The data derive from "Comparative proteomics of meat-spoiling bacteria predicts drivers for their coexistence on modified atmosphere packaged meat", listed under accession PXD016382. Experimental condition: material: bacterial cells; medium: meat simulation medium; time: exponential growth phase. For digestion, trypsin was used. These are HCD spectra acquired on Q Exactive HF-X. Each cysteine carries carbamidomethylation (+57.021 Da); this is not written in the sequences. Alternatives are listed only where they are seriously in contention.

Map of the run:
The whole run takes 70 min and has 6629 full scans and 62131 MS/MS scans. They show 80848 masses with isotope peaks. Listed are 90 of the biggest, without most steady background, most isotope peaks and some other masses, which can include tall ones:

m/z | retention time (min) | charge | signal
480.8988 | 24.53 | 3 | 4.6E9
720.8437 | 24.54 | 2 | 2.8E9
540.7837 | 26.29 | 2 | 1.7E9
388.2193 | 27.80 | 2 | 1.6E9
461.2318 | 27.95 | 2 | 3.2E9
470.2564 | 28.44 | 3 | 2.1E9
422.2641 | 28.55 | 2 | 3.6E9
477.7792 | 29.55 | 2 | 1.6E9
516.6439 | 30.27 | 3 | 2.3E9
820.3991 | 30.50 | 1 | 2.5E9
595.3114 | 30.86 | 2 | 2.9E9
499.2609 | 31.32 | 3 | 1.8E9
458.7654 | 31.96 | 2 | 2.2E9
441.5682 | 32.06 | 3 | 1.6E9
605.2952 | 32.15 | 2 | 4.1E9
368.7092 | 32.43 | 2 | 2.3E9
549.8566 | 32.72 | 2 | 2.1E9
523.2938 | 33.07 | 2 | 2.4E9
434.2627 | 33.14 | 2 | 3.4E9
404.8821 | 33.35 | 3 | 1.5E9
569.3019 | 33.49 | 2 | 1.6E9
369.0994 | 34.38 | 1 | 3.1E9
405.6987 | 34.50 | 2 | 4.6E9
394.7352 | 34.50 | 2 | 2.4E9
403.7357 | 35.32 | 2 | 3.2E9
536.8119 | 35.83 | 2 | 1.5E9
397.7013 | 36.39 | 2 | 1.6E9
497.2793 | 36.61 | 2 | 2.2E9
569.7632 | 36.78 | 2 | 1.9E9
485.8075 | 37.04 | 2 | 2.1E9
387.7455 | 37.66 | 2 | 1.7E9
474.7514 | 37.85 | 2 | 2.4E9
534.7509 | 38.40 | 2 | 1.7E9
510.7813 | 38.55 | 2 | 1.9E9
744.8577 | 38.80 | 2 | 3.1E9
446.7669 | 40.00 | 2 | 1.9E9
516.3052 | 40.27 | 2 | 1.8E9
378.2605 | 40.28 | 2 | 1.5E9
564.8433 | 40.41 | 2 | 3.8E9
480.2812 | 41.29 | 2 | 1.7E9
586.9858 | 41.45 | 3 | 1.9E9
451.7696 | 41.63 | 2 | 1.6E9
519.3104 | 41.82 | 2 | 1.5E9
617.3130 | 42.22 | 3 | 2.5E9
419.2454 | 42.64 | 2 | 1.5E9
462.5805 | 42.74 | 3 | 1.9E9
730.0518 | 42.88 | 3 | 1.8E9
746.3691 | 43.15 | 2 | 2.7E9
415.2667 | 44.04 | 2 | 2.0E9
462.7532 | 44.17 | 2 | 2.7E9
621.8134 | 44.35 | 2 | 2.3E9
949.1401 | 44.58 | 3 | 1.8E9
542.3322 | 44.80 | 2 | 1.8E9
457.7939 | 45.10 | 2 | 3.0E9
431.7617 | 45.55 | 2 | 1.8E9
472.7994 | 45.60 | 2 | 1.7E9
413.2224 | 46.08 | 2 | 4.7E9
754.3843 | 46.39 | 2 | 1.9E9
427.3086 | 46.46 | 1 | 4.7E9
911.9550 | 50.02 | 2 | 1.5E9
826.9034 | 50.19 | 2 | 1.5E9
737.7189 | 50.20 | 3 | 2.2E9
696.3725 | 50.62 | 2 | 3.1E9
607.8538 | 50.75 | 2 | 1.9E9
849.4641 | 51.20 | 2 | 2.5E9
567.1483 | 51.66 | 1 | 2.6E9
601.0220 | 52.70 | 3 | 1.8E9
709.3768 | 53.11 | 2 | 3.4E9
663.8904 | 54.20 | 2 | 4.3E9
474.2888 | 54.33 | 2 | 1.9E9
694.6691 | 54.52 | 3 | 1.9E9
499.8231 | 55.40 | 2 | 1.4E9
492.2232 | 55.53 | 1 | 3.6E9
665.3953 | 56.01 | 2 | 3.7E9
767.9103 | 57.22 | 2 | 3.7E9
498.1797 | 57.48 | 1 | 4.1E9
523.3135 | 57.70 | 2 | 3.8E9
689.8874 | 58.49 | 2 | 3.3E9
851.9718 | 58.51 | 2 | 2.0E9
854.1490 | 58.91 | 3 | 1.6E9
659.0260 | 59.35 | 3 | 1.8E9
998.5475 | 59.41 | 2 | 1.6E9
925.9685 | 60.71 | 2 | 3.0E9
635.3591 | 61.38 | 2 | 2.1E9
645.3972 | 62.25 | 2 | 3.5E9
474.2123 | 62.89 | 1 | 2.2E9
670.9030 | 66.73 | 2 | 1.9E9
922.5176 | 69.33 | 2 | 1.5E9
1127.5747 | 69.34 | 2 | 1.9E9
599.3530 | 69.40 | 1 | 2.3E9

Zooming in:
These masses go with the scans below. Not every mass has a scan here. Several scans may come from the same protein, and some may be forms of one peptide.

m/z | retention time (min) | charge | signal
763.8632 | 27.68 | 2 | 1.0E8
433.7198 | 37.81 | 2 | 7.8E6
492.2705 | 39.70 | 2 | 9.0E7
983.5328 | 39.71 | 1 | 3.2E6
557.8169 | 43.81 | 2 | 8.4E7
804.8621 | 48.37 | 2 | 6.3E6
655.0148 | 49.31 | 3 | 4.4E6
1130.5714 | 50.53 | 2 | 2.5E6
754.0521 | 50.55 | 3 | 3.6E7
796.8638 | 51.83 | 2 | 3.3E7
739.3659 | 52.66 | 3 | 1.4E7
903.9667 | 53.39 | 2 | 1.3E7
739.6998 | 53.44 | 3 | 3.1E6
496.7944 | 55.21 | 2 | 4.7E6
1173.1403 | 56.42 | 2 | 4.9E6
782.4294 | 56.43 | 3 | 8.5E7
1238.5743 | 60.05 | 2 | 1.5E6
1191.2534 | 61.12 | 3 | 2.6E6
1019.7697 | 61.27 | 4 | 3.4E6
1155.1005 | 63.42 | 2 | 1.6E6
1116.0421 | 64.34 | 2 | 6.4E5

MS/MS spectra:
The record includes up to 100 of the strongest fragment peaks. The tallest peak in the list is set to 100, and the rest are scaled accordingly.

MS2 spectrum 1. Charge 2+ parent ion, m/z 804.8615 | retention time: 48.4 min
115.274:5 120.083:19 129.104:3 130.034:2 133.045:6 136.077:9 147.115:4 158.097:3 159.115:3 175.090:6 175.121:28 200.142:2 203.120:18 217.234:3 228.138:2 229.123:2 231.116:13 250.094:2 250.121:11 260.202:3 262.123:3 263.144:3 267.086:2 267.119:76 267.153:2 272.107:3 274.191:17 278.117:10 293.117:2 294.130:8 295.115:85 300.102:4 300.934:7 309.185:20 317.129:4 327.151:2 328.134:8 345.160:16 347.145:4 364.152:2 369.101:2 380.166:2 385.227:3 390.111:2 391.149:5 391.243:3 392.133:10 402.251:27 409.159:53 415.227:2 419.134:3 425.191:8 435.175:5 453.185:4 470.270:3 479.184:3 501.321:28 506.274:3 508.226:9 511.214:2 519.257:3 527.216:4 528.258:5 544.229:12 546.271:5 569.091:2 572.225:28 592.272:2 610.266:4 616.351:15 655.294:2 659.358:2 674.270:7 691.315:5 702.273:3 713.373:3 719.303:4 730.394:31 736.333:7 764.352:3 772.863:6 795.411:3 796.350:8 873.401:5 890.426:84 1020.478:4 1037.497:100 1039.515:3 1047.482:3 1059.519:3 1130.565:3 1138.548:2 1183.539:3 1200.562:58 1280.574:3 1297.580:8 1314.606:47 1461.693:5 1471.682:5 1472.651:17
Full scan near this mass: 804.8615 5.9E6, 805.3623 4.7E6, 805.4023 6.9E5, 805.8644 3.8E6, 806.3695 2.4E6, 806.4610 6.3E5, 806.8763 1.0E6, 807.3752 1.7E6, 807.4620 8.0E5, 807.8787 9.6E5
Putative peptide: M[Oxidation]FNYFCNDVQVR
Estimated confidence: 0.99
Ions assigned:
mz,ion
1037.50,y8
295.12,b2
890.43,y7
267.12,a2
1200.56,y9
409.16,b3
1314.61,y10
730.39,y6
572.23,b4
501.32,y4
175.12,y1
402.25,y3
120.08,Imm-F
274.19,y2
345.16,b3-CH4SO
616.35,y5
231.12,b2-CH4SO
544.23,a4
250.12,NY-CO internal
278.12,NY internal
392.13,b3-NH3
136.08,Imm-Y
508.23,b4-CH4SO
796.35,precursor-NH3++
1297.58,y10-NH3
425.19,FNY internal
772.86,precursor-CH4SO++
133.05,Imm-C(cam)
873.40,y7-NH3
391.15,b3-H2O
1020.48,y8-NH3
262.12,FN internal
385.23,y3-NH3
702.27,b5-NH3
519.26,y8++
1183.54,y9-NH3
713.37,y6-NH3
228.14,VQ internal
655.29,b5-CH4SO
592.27,y9-NH3++
200.14,VQ-CO internal
390.11,CND internal

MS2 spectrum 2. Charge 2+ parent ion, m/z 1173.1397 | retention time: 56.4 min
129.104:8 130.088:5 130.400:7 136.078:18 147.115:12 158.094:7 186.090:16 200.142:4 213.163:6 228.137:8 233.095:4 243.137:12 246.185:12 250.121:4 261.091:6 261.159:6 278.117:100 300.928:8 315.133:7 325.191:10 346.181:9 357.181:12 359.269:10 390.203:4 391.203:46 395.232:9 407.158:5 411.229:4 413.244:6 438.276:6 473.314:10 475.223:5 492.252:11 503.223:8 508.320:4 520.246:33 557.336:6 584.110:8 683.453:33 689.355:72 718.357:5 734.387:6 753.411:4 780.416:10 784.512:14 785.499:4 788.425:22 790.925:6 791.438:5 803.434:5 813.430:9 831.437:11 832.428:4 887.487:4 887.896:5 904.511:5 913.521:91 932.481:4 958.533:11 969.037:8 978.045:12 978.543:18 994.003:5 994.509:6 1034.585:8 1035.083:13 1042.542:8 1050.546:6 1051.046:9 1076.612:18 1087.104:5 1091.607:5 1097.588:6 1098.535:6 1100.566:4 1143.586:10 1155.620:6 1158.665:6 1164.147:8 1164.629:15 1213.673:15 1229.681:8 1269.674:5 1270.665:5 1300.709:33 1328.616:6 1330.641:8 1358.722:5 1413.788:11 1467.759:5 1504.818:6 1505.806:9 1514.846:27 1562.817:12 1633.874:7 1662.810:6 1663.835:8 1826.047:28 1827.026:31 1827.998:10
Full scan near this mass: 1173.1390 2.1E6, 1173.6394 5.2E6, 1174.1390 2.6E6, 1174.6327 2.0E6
Putative peptide: YNIEPTITISHYETPLNLVK
Estimated confidence: 0.99
Ions assigned:
mz,ion
278.12,b2
913.52,y16++
391.20,b3
683.45,y6
520.25,b4
1300.71,y11
1826.05,y16
1514.85,y13
136.08,Imm-Y
978.54,y17++ M+1
1076.61,y9
1213.67,y10
1164.63,precursor-NH3++
784.51,y7
1035.08,y18++ M+1
147.12,y1
978.05,y17++
243.14,IE internal
246.19,y2
357.18,NIE internal
1413.79,y12
831.44,b7
492.25,a4
473.31,y4
359.27,y3
325.19,PLN internal
1051.05,b18++ M+1
813.43,b7-H2O
1164.15,precursor-H2O++
1034.59,y18++
503.22,b4-NH3
969.04,y17-H2O++
228.14,NI internal
129.10,y1-H2O
994.51,b17++ M+1
438.28,PLNL internal
413.24,PTIT internal
1050.55,b18++
1662.81,b14
213.16,LV internal
261.09,b2-NH3
718.36,b6
1269.67,b11
1091.61,y19++
904.51,y16-H2O++
130.09,y1-NH3
994.00,b17++
803.43,a7
200.14,NI-CO internal
250.12,a2
932.48,b8

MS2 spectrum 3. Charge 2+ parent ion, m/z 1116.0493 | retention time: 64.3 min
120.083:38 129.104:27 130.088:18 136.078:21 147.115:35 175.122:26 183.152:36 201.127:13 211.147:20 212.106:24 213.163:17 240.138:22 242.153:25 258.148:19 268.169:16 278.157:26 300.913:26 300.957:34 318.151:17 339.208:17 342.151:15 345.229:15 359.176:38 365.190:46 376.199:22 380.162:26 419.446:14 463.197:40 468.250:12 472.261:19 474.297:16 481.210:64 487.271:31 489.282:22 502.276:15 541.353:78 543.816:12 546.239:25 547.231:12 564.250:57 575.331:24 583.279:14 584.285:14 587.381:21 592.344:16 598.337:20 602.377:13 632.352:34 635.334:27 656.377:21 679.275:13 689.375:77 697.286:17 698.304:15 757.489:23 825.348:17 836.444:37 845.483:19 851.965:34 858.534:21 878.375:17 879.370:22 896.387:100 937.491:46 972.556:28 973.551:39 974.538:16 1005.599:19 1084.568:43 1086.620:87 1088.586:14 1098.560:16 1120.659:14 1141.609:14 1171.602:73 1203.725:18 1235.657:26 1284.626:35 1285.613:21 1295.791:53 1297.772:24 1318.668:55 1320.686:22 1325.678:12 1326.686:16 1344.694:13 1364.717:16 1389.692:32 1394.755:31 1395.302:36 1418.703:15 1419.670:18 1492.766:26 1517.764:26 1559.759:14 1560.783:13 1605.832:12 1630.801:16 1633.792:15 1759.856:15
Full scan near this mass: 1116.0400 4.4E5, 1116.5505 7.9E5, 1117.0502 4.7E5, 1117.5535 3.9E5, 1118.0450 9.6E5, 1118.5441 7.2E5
Putative peptide: NPFLEASEW[Oxidation]GWEIDPVGLR
Estimated confidence: 0.35
Alternatives: other (0.65)
Ions assigned:
mz,ion
541.35,y5
120.08,Imm-F
359.18,b3
175.12,y1
212.11,b2
656.38,y6
472.26,b4
1326.69,y11-NH3
1630.80,y14
345.23,y3
342.15,b3-NH3
1759.86,y15
584.29,b5-NH3
1141.61,y10
1559.76,y13
1325.68,y11-H2O

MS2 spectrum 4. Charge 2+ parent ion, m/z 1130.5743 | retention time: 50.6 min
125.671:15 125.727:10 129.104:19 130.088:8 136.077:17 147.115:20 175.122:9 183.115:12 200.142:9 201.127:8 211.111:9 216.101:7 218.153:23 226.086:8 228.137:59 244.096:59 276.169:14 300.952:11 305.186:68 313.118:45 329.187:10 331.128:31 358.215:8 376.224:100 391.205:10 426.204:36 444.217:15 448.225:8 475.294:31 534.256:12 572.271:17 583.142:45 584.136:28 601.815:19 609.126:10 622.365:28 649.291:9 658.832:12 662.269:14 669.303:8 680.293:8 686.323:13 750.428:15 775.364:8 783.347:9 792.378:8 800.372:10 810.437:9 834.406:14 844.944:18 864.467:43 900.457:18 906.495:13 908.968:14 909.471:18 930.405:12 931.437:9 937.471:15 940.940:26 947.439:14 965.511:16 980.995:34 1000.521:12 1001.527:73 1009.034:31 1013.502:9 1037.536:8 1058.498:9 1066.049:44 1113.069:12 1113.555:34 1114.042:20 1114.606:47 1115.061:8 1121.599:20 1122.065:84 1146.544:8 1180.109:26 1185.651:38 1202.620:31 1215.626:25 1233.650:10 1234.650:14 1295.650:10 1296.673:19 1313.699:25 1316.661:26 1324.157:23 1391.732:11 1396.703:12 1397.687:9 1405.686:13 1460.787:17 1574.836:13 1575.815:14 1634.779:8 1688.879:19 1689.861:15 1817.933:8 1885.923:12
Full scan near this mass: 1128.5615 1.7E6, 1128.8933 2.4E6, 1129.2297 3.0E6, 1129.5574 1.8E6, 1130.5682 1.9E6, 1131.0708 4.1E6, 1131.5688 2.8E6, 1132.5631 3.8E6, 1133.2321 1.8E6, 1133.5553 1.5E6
Putative peptide: NESLQNNFQALHNQFVASAK
Estimated confidence: 0.99
Ions assigned:
mz,ion
376.22,y4
1122.07,precursor-NH3++
1001.53,y9
305.19,y3
244.10,b2
1114.61,y10
313.12,b3-H2O
864.47,y8
1185.65,y11
426.20,b4-H2O
331.13,b3
1009.03,y18++
475.29,y5
622.37,y6
1313.70,y12
218.15,y2
147.12,y1
1688.88,y15
129.10,y1-H2O
1296.67,y12-NH3
900.46,y16-NH3++
909.47,y16++ M+1
844.94,y15++
1460.79,y13
572.27,b5
965.51,y17++
444.22,b4
750.43,y7
947.44,b8
908.97,y16++
686.32,b6
1574.84,y14
1396.70,b12
1000.52,y18-NH3++
930.41,b8-NH3
800.37,b7
329.19,SLQ internal
783.35,b7-NH3
200.14,y2-H2O
1013.50,b18-NH3++
226.09,b2-H2O
669.30,b6-NH3
358.22,y4-H2O
201.13,y2-NH3
1146.54,b10
130.09,y1-NH3
216.10,a2

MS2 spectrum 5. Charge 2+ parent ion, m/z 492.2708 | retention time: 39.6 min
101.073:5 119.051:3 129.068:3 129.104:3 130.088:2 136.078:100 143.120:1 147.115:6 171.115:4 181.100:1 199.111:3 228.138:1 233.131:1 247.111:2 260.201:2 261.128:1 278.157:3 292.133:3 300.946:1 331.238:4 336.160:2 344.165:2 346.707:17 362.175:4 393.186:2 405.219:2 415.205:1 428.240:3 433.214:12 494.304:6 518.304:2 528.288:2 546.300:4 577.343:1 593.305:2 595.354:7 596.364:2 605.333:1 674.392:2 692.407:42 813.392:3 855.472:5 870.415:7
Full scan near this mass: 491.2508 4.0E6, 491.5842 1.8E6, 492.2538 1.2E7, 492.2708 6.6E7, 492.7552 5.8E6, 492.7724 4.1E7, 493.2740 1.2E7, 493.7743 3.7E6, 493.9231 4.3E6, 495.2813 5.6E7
Putative peptide: GAYPTYALK
Estimated confidence: 0.99
Ions assigned:
mz,ion
136.08,Imm-Y
692.41,y6
346.71,y6++
433.21,AYPT internal
595.35,y5
494.30,y4
147.12,y1
101.07,a2
855.47,y7
546.30,PTYAL internal
171.12,PT-CO internal
362.18,YPT internal
331.24,y3
428.24,y7++
129.07,b2
129.10,y1-H2O
292.13,b3
199.11,PT internal
260.20,y2
344.17,YPT-H2O internal
130.09,y1-NH3
336.16,TYA internal
674.39,y6-H2O
233.13,YP-CO internal
261.13,YP internal
577.34,y5-H2O
181.10,PT-H2O internal

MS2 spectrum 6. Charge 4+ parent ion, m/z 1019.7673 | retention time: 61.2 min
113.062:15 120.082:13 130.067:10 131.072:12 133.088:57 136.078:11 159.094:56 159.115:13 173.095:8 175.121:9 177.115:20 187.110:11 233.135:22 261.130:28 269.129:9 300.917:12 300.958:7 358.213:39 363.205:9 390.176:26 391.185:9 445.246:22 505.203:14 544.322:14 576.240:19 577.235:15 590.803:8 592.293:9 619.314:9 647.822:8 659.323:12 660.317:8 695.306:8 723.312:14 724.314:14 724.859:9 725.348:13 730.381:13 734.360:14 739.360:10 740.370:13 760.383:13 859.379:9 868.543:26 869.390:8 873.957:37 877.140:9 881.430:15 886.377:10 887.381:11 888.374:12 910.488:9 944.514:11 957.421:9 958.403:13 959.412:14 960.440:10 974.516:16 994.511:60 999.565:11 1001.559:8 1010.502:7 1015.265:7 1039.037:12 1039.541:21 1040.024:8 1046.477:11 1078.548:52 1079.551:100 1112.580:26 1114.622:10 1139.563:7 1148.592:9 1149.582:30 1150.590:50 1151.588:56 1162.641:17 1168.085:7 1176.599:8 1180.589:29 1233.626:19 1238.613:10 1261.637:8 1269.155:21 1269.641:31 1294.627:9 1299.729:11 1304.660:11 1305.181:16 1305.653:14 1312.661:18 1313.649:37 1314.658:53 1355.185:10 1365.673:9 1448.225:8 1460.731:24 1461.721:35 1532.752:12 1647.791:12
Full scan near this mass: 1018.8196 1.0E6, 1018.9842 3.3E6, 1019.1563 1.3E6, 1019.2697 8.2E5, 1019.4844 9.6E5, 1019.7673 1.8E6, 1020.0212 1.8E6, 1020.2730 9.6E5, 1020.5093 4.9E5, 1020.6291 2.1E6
Putative peptide: SIFRDDFLWGGATAANQFEGAYLEDGKGLTIADVSPGGK selected as M+2
Estimated confidence: 0.98
Ions assigned:
mz,ion
994.51,b8
159.09,Imm-W
358.21,y4
1180.59,b9
1112.58,y22++
445.25,y5
1269.16,y25++
1039.54,y21++ M+1
1233.63,y24++
974.52,y20++
881.43,b7
544.32,y6
734.36,b6
725.35,b13-NH3++
120.08,Imm-F
760.38,b14-H2O++
730.38,y8
1039.04,y21++
1304.66,y26++
1299.73,y14
187.11,y2-NH3
944.51,y10
136.08,Imm-Y
1114.62,y12
1355.19,y27++
1365.67,b12
910.49,y18++
724.86,b13-H2O++
1294.63,b11
590.80,b9++
647.82,b11++
1176.60,y23++
1168.09,y23-NH3++

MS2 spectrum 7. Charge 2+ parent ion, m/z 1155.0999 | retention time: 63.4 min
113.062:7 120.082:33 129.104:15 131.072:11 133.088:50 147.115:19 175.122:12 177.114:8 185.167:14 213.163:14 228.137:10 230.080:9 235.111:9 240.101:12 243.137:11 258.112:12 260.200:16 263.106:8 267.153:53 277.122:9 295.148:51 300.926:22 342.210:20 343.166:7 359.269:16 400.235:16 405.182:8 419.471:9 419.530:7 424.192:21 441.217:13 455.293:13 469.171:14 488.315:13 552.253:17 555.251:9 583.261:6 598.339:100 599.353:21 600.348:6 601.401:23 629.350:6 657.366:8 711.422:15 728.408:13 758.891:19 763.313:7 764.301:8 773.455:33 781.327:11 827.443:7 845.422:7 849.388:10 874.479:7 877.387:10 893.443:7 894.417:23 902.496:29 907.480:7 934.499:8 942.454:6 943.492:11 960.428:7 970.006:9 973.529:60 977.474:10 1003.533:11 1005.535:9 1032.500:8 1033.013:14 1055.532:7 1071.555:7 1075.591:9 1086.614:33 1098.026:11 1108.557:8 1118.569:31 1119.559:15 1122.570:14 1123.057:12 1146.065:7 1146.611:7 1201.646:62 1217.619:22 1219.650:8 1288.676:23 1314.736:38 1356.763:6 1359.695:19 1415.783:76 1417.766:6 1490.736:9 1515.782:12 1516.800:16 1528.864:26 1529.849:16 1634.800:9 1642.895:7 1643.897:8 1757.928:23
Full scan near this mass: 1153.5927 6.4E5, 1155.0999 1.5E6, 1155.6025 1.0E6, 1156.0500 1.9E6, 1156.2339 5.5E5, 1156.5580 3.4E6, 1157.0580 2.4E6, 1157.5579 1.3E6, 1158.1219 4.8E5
Putative peptide: FFEQNN[Deamidated]ITLDIAEGDLEVIK
Estimated confidence: 0.60
Alternatives: FFEQN[Deamidated]NITLDIAEGDLEVIK (0.35)
Ions assigned (first sequence):
mz,ion
1415.78,y13
1201.65,y11
973.53,y9
267.15,a2
295.15,b2
1314.74,y12
773.46,y7
1086.61,y10
120.08,Imm-F
902.50,y8
1528.86,y14
894.42,b7
1757.93,y16
601.40,y5
424.19,b3
147.12,y1
552.25,b4
359.27,y3
260.20,y2
129.10,y1-H2O
213.16,VI internal
185.17,VI-CO internal
488.32,y4
455.29,LEVI internal
240.10,EQ-H2O internal
258.11,EQ internal
781.33,b6
243.14,LE internal
877.39,b7-NH3
230.08,NN[Deamidated] internal
277.12,FE internal
405.18,FEQ internal
764.30,b6-NH3
934.50,y17-H2O++
1643.90,y15
1108.56,b9
763.31,b6-H2O
343.17,NN[Deamidated]I internal

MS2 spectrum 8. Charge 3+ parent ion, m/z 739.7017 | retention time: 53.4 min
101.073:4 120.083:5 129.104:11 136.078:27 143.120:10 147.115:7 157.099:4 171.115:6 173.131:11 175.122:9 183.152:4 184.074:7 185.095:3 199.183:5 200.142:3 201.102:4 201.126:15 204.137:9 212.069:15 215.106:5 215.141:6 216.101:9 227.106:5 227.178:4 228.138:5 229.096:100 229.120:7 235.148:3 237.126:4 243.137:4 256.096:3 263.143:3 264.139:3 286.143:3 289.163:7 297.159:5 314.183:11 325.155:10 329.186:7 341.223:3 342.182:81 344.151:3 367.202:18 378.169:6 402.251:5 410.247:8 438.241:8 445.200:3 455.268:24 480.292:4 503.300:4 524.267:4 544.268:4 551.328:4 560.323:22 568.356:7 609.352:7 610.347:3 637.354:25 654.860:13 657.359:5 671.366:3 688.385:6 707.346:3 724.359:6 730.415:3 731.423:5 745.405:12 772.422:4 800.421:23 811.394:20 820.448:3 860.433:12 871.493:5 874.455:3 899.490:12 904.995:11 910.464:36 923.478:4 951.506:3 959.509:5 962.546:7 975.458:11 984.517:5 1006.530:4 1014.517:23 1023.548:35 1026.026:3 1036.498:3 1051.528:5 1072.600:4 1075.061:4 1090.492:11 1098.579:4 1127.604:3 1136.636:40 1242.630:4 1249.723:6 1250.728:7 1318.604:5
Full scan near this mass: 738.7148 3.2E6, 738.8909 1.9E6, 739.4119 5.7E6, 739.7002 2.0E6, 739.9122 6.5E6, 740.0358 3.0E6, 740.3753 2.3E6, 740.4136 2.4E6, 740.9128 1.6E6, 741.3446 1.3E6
Putative peptide: RYGFIYVDLDDN[Deamidated]GQGTLNR
Estimated confidence: 0.99
Ions assigned:
mz,ion
136.08,Imm-Y
637.35,b5
1014.52,b8
800.42,b6
560.32,y5
860.43,y8
745.41,y7
899.49,b7
975.46,y9
1090.49,y10
175.12,y1
289.16,y2
329.19,TLN internal
688.39,y6
378.17,YVD internal
1318.60,y12
402.25,y3
120.08,Imm-F
871.49,a7
101.07,Imm-Q
524.27,b4
503.30,y4
772.42,a6
1242.63,b10
344.15,DLD internal
1127.60,b9

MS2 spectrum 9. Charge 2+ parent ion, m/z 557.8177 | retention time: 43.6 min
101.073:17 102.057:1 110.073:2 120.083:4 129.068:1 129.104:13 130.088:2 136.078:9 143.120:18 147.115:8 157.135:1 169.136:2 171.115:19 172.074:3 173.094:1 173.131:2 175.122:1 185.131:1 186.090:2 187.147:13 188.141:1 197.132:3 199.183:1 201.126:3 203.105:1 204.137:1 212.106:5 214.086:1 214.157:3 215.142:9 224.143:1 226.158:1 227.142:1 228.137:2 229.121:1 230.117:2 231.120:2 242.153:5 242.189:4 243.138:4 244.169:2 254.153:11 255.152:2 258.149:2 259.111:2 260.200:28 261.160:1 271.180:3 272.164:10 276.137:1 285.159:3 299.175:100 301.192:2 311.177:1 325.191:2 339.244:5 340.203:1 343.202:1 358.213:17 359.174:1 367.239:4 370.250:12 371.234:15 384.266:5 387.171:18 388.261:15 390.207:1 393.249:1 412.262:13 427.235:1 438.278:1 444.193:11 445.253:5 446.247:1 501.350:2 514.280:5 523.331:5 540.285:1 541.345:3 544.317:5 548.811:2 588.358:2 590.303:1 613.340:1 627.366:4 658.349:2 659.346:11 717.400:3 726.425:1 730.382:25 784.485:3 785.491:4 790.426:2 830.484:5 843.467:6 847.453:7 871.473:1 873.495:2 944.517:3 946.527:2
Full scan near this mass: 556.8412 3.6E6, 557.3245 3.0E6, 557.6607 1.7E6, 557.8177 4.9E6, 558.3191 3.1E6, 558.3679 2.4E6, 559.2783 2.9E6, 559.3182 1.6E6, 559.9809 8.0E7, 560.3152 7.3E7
Putative peptide: GLTIADVSPGGK
Estimated confidence: 0.99
Ions assigned:
mz,ion
730.38,y8
171.12,b2
143.12,a2
358.21,y4
129.10,y1-H2O
659.35,y7
254.15,b3-H2O
272.16,b3
147.12,y1
843.47,y9
544.32,y6
212.11,PGG internal
367.24,b4-H2O
944.52,y10
130.09,y1-NH3
548.81,precursor-H2O++
244.17,a3
261.16,y3
204.14,y2
340.20,y4-H2O
427.24,y5-H2O
438.28,b5-H2O
Looks chimeric with: IKAPNVTVGYLNQPR/3 at m/z 557.33, with y1 175.12, b2 242.19, y4 514.28, y5 627.37, y6 790.43, y7 847.45, y8 946.53

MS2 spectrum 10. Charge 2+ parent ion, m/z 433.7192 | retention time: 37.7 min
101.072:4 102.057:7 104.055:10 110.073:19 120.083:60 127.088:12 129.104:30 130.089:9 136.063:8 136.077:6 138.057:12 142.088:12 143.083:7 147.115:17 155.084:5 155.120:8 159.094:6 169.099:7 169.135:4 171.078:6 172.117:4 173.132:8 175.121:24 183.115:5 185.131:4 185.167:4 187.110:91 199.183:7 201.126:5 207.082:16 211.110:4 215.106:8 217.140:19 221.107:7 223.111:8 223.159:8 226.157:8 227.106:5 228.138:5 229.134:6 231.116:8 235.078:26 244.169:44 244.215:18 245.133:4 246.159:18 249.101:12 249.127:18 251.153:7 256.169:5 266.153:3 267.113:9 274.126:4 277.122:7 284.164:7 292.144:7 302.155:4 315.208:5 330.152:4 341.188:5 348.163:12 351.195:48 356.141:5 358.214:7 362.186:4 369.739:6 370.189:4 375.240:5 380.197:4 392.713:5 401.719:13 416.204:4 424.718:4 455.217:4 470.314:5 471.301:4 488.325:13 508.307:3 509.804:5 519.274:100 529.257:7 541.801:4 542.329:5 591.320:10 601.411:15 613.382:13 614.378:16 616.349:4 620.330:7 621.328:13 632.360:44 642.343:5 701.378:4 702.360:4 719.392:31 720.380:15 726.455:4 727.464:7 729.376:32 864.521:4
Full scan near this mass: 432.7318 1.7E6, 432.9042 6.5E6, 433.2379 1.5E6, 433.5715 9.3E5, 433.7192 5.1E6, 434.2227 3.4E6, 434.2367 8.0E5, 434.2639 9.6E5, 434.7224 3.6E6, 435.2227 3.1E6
Putative peptide: M[Oxidation]SISWAR
Estimated confidence: 0.99
Ions assigned:
mz,ion
519.27,y4
351.20,y6-H2O++
632.36,y5
719.39,y6
235.08,b2
175.12,y1
246.16,y2
207.08,a2
401.72,precursor-CH4SO++
348.16,b3
104.06,Imm-M
284.16,b3-CH4SO
159.09,Imm-W
229.13,y2-NH3
171.08,b2-CH4SO
701.38,y6-H2O
424.72,precursor-H2O++
330.15,b3-H2O
702.36,y6-NH3

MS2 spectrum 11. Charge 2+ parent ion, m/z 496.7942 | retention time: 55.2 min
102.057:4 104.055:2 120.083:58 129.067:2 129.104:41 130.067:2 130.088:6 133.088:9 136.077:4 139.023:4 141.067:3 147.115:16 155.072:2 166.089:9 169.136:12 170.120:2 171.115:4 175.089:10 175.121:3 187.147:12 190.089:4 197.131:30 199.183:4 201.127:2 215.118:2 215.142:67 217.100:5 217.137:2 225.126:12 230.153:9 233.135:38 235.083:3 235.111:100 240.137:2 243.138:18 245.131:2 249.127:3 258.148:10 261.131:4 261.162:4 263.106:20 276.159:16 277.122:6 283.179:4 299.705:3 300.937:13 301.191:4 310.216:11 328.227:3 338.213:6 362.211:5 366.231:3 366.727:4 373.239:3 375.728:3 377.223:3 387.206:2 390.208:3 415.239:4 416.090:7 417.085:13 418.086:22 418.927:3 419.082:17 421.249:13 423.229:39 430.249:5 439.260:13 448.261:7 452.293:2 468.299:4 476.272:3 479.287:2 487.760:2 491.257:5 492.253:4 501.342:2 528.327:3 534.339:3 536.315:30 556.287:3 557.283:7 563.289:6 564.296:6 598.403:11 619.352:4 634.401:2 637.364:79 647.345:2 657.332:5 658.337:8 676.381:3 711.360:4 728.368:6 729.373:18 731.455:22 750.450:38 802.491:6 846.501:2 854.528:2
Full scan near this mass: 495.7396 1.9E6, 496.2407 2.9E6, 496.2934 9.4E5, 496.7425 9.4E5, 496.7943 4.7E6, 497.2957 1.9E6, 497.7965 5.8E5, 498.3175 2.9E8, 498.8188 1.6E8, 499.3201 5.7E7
Putative peptide: ELITLFEK
Estimated confidence: 0.99
Ions assigned:
mz,ion
637.36,y5
215.14,a2
120.08,Imm-F
129.10,y1-H2O
423.23,y3
750.45,y6
536.32,y4
243.14,b2
147.12,y1
276.16,y2
439.26,b4-H2O
225.13,b2-H2O
258.15,y2-H2O
338.21,b3-H2O
130.09,y1-NH3
491.26,TLFE internal
362.21,TLF internal
619.35,y5-H2O
102.06,a1
390.21,LFE internal
375.73,y6++
328.23,a3
846.50,y7-NH3
Looks chimeric with: DFATKFDF/2 at m/z 495.74, with y1 166.09, b2 263.11, y4 556.29, b5 563.29, y5 657.33, y6 728.37

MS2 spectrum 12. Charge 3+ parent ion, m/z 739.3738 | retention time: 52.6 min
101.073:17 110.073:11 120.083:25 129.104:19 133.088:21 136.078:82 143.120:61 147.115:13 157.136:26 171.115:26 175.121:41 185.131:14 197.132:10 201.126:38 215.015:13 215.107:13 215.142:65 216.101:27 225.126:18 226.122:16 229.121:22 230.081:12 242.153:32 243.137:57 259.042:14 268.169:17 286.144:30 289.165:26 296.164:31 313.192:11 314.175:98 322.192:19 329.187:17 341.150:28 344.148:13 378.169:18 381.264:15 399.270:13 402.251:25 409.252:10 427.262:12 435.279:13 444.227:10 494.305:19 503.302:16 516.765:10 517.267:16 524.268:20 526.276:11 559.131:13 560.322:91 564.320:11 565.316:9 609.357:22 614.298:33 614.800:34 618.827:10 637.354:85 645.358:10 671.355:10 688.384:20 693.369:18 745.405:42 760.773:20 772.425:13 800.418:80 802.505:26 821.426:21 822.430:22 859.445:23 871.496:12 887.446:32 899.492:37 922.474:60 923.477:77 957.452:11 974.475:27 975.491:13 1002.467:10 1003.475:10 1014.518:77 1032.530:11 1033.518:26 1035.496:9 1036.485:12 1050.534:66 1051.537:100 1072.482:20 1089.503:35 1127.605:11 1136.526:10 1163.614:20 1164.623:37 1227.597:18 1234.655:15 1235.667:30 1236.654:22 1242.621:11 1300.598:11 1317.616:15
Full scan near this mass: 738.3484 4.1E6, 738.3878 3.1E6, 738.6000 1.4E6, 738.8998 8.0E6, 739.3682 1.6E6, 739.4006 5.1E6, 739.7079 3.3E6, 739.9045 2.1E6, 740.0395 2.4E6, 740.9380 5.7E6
Compared with scan 8, the neutral mass is about 0.98 Da lighter. Recurring here: scan 8's b10, y1, y2, y3, y4, y5, y6 and y7. Moved by the same mass: scan 8's y8 to 859.45, y9 to 974.48, y10 to 1089.50, y12 to 1317.62.
Putative peptide: RYGFIYVDLDDNGQGTLNR
Estimated confidence: 0.99
Ions assigned:
mz,ion
560.32,y5
637.35,b5
136.08,Imm-Y
800.42,b6
1014.52,b8
745.41,y7
175.12,y1
899.49,b7
1089.50,y10
974.48,y9
289.17,y2
402.25,y3
120.08,Imm-F
859.45,y8
609.36,a5
524.27,b4
1072.48,y10-NH3
688.38,y6
378.17,YVD internal
101.07,Imm-Q
329.19,TLN internal
503.30,y4
1317.62,y12
344.15,DLD internal
772.43,a6
871.50,a7
957.45,y9-NH3
1242.62,b10
1300.60,y12-NH3
1127.61,b9
671.36,y6-NH3
Looks chimeric with: ELAIQTQEELFR/2 at m/z 738.90, with b2 243.14, b3 314.18, y2 322.19, b4 427.26, y3 435.28, y4 564.32, y5 693.37, y6 821.43, y7 922.47, y8 1050.53, y9 1163.61, y10 1234.66

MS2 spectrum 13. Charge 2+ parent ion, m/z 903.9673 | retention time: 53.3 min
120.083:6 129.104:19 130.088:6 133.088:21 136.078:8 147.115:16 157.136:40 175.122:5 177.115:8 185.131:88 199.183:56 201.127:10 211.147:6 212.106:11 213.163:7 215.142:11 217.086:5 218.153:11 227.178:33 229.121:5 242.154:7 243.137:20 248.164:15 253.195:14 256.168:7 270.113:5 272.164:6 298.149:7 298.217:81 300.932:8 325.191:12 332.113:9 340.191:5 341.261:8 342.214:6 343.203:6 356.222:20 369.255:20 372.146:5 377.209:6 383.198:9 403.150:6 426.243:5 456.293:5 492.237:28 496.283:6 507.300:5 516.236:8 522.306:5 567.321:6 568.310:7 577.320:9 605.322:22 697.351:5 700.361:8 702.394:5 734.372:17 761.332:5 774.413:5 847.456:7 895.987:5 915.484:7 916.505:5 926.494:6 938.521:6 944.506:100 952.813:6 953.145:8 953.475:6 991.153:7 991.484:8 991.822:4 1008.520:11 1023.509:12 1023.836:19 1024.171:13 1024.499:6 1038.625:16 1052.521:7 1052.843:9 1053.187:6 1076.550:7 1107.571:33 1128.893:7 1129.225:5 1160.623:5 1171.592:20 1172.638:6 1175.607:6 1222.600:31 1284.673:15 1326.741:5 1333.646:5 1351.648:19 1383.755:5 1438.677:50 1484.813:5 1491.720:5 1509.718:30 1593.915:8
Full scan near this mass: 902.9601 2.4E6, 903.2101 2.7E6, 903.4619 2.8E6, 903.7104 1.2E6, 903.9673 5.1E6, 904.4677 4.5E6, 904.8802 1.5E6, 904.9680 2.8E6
Putative peptide: ALLASEDYPLEIDETK
Estimated confidence: 0.99
Ions assigned:
mz,ion
944.51,y8
185.13,b2
298.22,b3
199.18,LL-CO internal
1438.68,y12
157.14,a2
227.18,LL internal
1107.57,y9
1222.60,y10
1509.72,y13
492.24,y4
605.32,y5
243.14,LE internal
356.22,LEI internal
369.26,b4
129.10,y1-H2O
1351.65,y11
734.37,y6
147.12,y1
248.16,y2
215.14,LE-CO internal
201.13,ID-CO internal
332.11,SED internal
136.08,Imm-Y
341.26,a4
700.36,b7
847.46,y7
377.21,y3
926.49,y8-H2O
567.32,b6-H2O
130.09,y1-NH3
272.16,LAS internal
403.15,ASED internal
211.15,PL internal
340.19,PLE internal
229.12,ID internal
697.35,PLEIDE internal
456.29,b5
217.09,SE internal
1333.65,y11-H2O

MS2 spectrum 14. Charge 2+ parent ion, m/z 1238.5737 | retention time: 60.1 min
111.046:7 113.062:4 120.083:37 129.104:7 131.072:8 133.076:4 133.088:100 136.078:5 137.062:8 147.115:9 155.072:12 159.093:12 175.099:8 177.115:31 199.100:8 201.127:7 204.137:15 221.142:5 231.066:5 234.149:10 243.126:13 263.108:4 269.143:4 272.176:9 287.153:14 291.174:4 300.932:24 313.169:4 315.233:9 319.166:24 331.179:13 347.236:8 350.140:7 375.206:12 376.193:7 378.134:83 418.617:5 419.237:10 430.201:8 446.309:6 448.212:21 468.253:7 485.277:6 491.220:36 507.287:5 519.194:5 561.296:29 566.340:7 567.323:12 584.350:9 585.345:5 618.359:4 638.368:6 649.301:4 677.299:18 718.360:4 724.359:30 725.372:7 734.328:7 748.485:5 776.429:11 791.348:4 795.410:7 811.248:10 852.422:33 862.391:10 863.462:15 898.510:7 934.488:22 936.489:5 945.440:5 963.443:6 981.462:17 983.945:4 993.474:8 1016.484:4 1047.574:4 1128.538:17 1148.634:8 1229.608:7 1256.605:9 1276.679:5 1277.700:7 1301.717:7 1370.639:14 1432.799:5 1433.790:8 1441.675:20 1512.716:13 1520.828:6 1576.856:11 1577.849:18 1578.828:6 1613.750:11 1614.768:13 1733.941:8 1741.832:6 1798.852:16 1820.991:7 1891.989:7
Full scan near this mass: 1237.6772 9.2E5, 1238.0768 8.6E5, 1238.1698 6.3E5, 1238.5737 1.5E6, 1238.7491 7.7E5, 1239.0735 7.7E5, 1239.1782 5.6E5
Putative peptide: DDFLWGGATAANQFEGAYLEDGK selected as M+1
Estimated confidence: 0.99
Ions assigned:
mz,ion
378.13,b3
120.08,Imm-F
491.22,b4
852.42,y8
724.36,y6
561.30,y5
319.17,y3
448.21,y4
1441.68,y13
677.30,b5
981.46,y9
1128.54,y10
1798.85,y18
204.14,y2
1370.64,y12
1512.72,y14
159.09,Imm-W
1613.75,y15
862.39,b8
147.12,y1
1256.61,y11
430.20,y4-H2O
734.33,b6
795.41,y7
376.19,DFL internal
350.14,a3
129.10,y1-H2O
1741.83,y17
963.44,y9-H2O
231.07,b2
136.08,Imm-Y
263.11,DF internal
791.35,b7

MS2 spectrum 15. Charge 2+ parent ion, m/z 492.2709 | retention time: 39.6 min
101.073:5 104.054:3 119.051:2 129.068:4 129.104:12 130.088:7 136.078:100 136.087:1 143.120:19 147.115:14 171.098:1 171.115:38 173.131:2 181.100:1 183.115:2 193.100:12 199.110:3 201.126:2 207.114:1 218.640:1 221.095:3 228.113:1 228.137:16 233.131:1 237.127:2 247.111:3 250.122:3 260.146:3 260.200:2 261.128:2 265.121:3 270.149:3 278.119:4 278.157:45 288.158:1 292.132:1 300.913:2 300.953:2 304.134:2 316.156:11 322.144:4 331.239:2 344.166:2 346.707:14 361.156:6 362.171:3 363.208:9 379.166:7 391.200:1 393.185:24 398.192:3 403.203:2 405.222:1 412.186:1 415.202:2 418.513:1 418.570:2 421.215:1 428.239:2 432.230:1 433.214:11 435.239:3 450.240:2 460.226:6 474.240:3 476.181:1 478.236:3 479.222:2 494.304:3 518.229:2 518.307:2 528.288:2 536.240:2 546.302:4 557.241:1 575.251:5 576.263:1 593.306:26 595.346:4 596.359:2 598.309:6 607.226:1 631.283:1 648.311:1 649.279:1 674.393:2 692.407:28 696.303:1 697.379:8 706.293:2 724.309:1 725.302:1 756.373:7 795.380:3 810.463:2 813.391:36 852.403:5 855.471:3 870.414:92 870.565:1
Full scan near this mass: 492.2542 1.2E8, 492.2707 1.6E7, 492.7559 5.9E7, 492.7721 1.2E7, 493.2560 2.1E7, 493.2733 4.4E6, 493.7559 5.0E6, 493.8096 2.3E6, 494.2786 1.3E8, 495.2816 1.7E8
The same precursor as scan 5 and at about the same time. Recurring here: scan 5's y1, y2, y3, y4, y6, y6++, y7 and y7++.
Putative peptide: GAYPTYALK
Estimated confidence: 0.99
Ions assigned:
mz,ion
136.08,Imm-Y
692.41,y6
346.71,y6++
147.12,y1
129.10,y1-H2O
433.21,AYPT internal
130.09,y1-NH3
101.07,a2
546.30,PTYAL internal
129.07,b2
855.47,y7
494.30,y4
428.24,y7++
331.24,y3
260.20,y2
674.39,y6-H2O
292.13,b3

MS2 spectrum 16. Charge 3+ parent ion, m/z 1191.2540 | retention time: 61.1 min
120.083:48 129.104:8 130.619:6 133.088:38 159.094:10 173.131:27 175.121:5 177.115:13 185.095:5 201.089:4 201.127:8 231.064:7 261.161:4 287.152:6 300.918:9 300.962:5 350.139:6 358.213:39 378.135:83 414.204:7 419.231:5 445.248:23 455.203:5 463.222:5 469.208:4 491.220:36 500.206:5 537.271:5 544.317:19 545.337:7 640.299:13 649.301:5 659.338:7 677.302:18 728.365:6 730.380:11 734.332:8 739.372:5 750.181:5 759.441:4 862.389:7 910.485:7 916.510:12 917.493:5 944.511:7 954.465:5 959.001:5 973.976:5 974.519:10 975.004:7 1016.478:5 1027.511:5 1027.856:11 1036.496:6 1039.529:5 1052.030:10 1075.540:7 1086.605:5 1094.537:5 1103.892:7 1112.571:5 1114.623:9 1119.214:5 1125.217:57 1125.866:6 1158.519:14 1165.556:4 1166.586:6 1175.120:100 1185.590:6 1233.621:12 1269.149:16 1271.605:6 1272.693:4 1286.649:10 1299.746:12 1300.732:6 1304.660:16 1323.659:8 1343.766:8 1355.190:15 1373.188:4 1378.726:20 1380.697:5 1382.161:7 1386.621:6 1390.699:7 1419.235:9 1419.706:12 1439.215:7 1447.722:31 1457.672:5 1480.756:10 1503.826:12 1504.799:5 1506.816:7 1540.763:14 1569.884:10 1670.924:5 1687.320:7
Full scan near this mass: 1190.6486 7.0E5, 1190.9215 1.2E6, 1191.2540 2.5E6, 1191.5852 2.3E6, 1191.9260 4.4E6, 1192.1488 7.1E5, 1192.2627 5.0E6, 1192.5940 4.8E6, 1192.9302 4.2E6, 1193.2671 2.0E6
Putative peptide: DDFLWGGATAANQFEGAYLEDGKGLTIADVSPGGK selected as M+1
Estimated confidence: 0.99
Ions assigned:
mz,ion
378.14,b3
120.08,Imm-F
358.21,y4
491.22,b4
1447.72,y30++
445.25,y5
544.32,y6
677.30,b5
1304.66,y26++
1269.15,y25++
1355.19,y27++
1540.76,y31++
1233.62,y24++
1299.75,y14
730.38,y8
159.09,Imm-W
974.52,y20++
1419.24,y29++
1114.62,y12
129.10,y1-H2O
734.33,b6
944.51,y10
862.39,b8
659.34,y7
1439.22,y30-NH3++
231.06,b2
1390.70,y28++
910.49,y18++
350.14,a3
463.22,a4
1112.57,y22++
185.10,SP internal
1016.48,b10-H2O
261.16,y3

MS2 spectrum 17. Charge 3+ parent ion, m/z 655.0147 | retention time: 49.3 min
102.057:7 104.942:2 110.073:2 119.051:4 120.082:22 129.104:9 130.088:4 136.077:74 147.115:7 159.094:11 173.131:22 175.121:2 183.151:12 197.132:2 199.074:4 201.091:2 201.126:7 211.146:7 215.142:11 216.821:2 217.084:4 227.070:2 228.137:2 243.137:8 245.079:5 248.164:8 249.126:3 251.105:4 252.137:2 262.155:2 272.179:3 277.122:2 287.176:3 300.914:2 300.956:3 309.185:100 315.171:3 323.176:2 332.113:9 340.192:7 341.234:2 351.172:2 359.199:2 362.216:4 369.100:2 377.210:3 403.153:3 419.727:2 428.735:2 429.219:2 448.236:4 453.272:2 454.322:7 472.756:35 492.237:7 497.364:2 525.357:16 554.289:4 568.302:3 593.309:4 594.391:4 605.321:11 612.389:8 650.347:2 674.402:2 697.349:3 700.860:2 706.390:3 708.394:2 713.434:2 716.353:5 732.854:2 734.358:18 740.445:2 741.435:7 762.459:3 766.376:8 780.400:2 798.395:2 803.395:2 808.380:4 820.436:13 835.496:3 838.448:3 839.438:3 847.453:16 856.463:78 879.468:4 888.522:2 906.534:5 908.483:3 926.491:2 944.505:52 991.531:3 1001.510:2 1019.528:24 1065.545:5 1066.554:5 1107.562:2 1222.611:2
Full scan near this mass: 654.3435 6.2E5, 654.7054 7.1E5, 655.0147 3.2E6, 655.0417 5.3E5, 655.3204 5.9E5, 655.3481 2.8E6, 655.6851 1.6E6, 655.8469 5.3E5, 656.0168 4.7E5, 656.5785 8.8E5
Relative to scan 13, the neutral mass is about 156.10 Da heavier. The peaks in common include scan 13's y1, y2, y3, y4, y5, y7, y8 and y9. Shifted by that mass: that scan's b2 to 341.23 (b3 here), b3 to 454.32 (b4 here), b4 to 525.36 (b5 here), b5 to 612.39 (b6 here), b7 to 856.46 (b8 here).
Putative peptide: RALLASEDYPLEIDETK
Estimated confidence: 0.99
Ions assigned:
mz,ion
856.46,b8
136.08,Imm-Y
944.51,y8
472.76,y8++
1019.53,b9
847.45,y7
525.36,b5
183.15,PL-CO internal
605.32,y5
215.14,LE-CO internal
129.10,y1-H2O
332.11,SED internal
248.16,y2
243.14,LE internal
612.39,b6
340.19,PLE internal
741.44,b7
102.06,Imm-E
492.24,y4
454.32,b4
147.12,y1
211.15,PL internal
245.08,ED internal
716.35,y6-H2O
217.08,SE internal
199.07,SE-H2O internal
554.29,y9++
362.22,b7-H2O++
130.09,y1-NH3
697.35,PLEIDE internal
403.15,ASED internal
991.53,a9
568.30,PLEID internal
838.45,b8-H2O
377.21,y3
839.44,b8-NH3
1107.56,y9
359.20,y3-H2O
926.49,y8-H2O
428.74,b8++
419.73,b8-H2O++
341.23,b3
227.07,ED-H2O internal
497.36,a5
1001.51,b9-H2O
803.40,y14-NH3++

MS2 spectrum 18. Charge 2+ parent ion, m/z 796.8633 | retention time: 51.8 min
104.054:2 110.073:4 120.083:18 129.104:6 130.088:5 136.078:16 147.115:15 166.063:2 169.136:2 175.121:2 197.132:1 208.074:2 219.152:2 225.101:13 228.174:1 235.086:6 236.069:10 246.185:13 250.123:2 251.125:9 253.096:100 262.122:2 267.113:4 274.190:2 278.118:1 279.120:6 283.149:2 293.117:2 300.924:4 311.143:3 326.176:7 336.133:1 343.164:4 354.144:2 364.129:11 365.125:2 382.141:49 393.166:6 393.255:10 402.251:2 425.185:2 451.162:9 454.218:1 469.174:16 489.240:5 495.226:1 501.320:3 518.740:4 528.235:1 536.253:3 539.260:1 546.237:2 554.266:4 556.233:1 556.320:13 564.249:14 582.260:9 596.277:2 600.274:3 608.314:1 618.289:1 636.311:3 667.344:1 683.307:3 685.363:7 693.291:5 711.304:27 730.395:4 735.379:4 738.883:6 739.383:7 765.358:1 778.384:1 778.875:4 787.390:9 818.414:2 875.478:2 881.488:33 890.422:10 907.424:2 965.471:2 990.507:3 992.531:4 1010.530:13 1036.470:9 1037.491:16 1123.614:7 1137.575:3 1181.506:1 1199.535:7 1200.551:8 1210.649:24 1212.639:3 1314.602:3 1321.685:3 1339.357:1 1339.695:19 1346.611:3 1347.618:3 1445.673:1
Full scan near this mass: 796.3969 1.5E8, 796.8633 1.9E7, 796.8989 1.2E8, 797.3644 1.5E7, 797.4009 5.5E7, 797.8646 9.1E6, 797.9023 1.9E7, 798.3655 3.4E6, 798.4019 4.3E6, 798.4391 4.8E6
Compared with scan 1, this peptide measures about 16.00 Da lighter. Recurring here: that scan's y2, y3, y4, y6, y7, y8, y9 and y10. Moved by the same mass: scan 1's b2 to 279.12, b3 to 393.17, b4 to 556.23.
Putative peptide: MFNYFCNDVQVR
Estimated confidence: 0.90
Ions assigned:
mz,ion
120.08,Imm-F
1037.49,y8
136.08,Imm-Y
890.42,y7
251.13,a2
1200.55,y9
393.17,b3
279.12,b2
730.40,y6
1314.60,y10
501.32,y4
402.25,y3
175.12,y1
104.05,Imm-M
274.19,y2
528.24,a4
556.23,b4
Looks chimeric with: DHESLEPVEYFVK/2 at m/z 796.40, with y1 147.12, y2 246.19, b2 253.10, b3 382.14, y3 393.26, b4 469.17, y4 556.32, b5 582.26, y5 685.36, b6 711.30, y7 881.49, b8 907.42, y8 1010.53, b9 1036.47, y9 1123.61, b10 1199.54, y10 1210.65, y11 1339.70, b11 1346.61, b12 1445.67

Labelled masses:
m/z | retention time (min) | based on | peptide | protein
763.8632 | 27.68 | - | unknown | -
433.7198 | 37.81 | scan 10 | M[Oxidation]SISWAR | Glycoside hydrolase family 1 protein (A0AAW9JTG2)
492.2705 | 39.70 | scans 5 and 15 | GAYPTYALK | Glycoside hydrolase family 1 protein (A0AAW9JTG2)
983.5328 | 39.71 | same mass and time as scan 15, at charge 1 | GAYPTYALK | Glycoside hydrolase family 1 protein (A0AAW9JTG2)
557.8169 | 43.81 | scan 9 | GLTIADVSPGGK | Glycoside hydrolase family 1 protein (A0AAW9JTG2)
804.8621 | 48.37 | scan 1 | M[Oxidation]FNYFCNDVQVR | Glycoside hydrolase family 1 protein (A0AAW9JTG2)
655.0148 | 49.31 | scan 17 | RALLASEDYPLEIDETK | Glycoside hydrolase family 1 protein (A0AAW9JTG2)
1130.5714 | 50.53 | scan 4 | NESLQNNFQALHNQFVASAK | Glycoside hydrolase family 1 protein (A0AAW9JTG2)
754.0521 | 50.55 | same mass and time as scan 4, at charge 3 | NESLQNNFQALHNQFVASAK | Glycoside hydrolase family 1 protein (A0AAW9JTG2)
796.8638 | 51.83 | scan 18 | MFNYFCNDVQVR | Glycoside hydrolase family 1 protein (A0AAW9JTG2)
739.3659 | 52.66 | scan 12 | RYGFIYVDLDDNGQGTLNR | Glycoside hydrolase family 1 protein (A0AAW9JTG2)
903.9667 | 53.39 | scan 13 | ALLASEDYPLEIDETK | Glycoside hydrolase family 1 protein (A0AAW9JTG2)
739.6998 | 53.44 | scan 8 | RYGFIYVDLDDN[Deamidated]GQGTLNR | Glycoside hydrolase family 1 protein (A0AAW9JTG2)
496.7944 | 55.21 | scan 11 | ELITLFEK | Glycoside hydrolase family 1 protein (A0AAW9JTG2)
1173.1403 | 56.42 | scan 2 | YNIEPTITISHYETPLNLVK | Glycoside hydrolase family 1 protein (A0AAW9JTG2)
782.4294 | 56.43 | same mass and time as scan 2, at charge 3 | YNIEPTITISHYETPLNLVK | Glycoside hydrolase family 1 protein (A0AAW9JTG2)
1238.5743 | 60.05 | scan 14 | DDFLWGGATAANQFEGAYLEDGK selected as M+1 | Glycoside hydrolase family 1 protein (A0AAW9JTG2)
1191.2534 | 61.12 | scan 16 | DDFLWGGATAANQFEGAYLEDGKGLTIADVSPGGK selected as M+1 | Glycoside hydrolase family 1 protein (A0AAW9JTG2)
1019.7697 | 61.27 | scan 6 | SIFRDDFLWGGATAANQFEGAYLEDGKGLTIADVSPGGK selected as M+2 | Glycoside hydrolase family 1 protein (A0AAW9JTG2)
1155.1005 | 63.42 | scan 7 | FFEQNN[Deamidated]ITLDIAEGDLEVIK (site uncertain) | Glycoside hydrolase family 1 protein (A0AAW9JTG2)
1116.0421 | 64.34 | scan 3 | NPFLEASEW[Oxidation]GWEIDPVGLR (only a guess) | Glycoside hydrolase family 1 protein (A0AAW9JTG2), if the peptide is right

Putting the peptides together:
- Scans 1, 2, 4, 5, 6, 7, 8, 9, 10, 11, 12, 13, 14, 15, 16, 17 and 18: 14 peptides of Glycoside hydrolase family 1 protein (RAK27_07755, A0AAW9JTG2). These scans cover residues 5-43, 46-62, 94-100, 128-147, 156-163, 200-219, 261-301 and 437-455 of its 479 residues. Scan 3 may belong here too.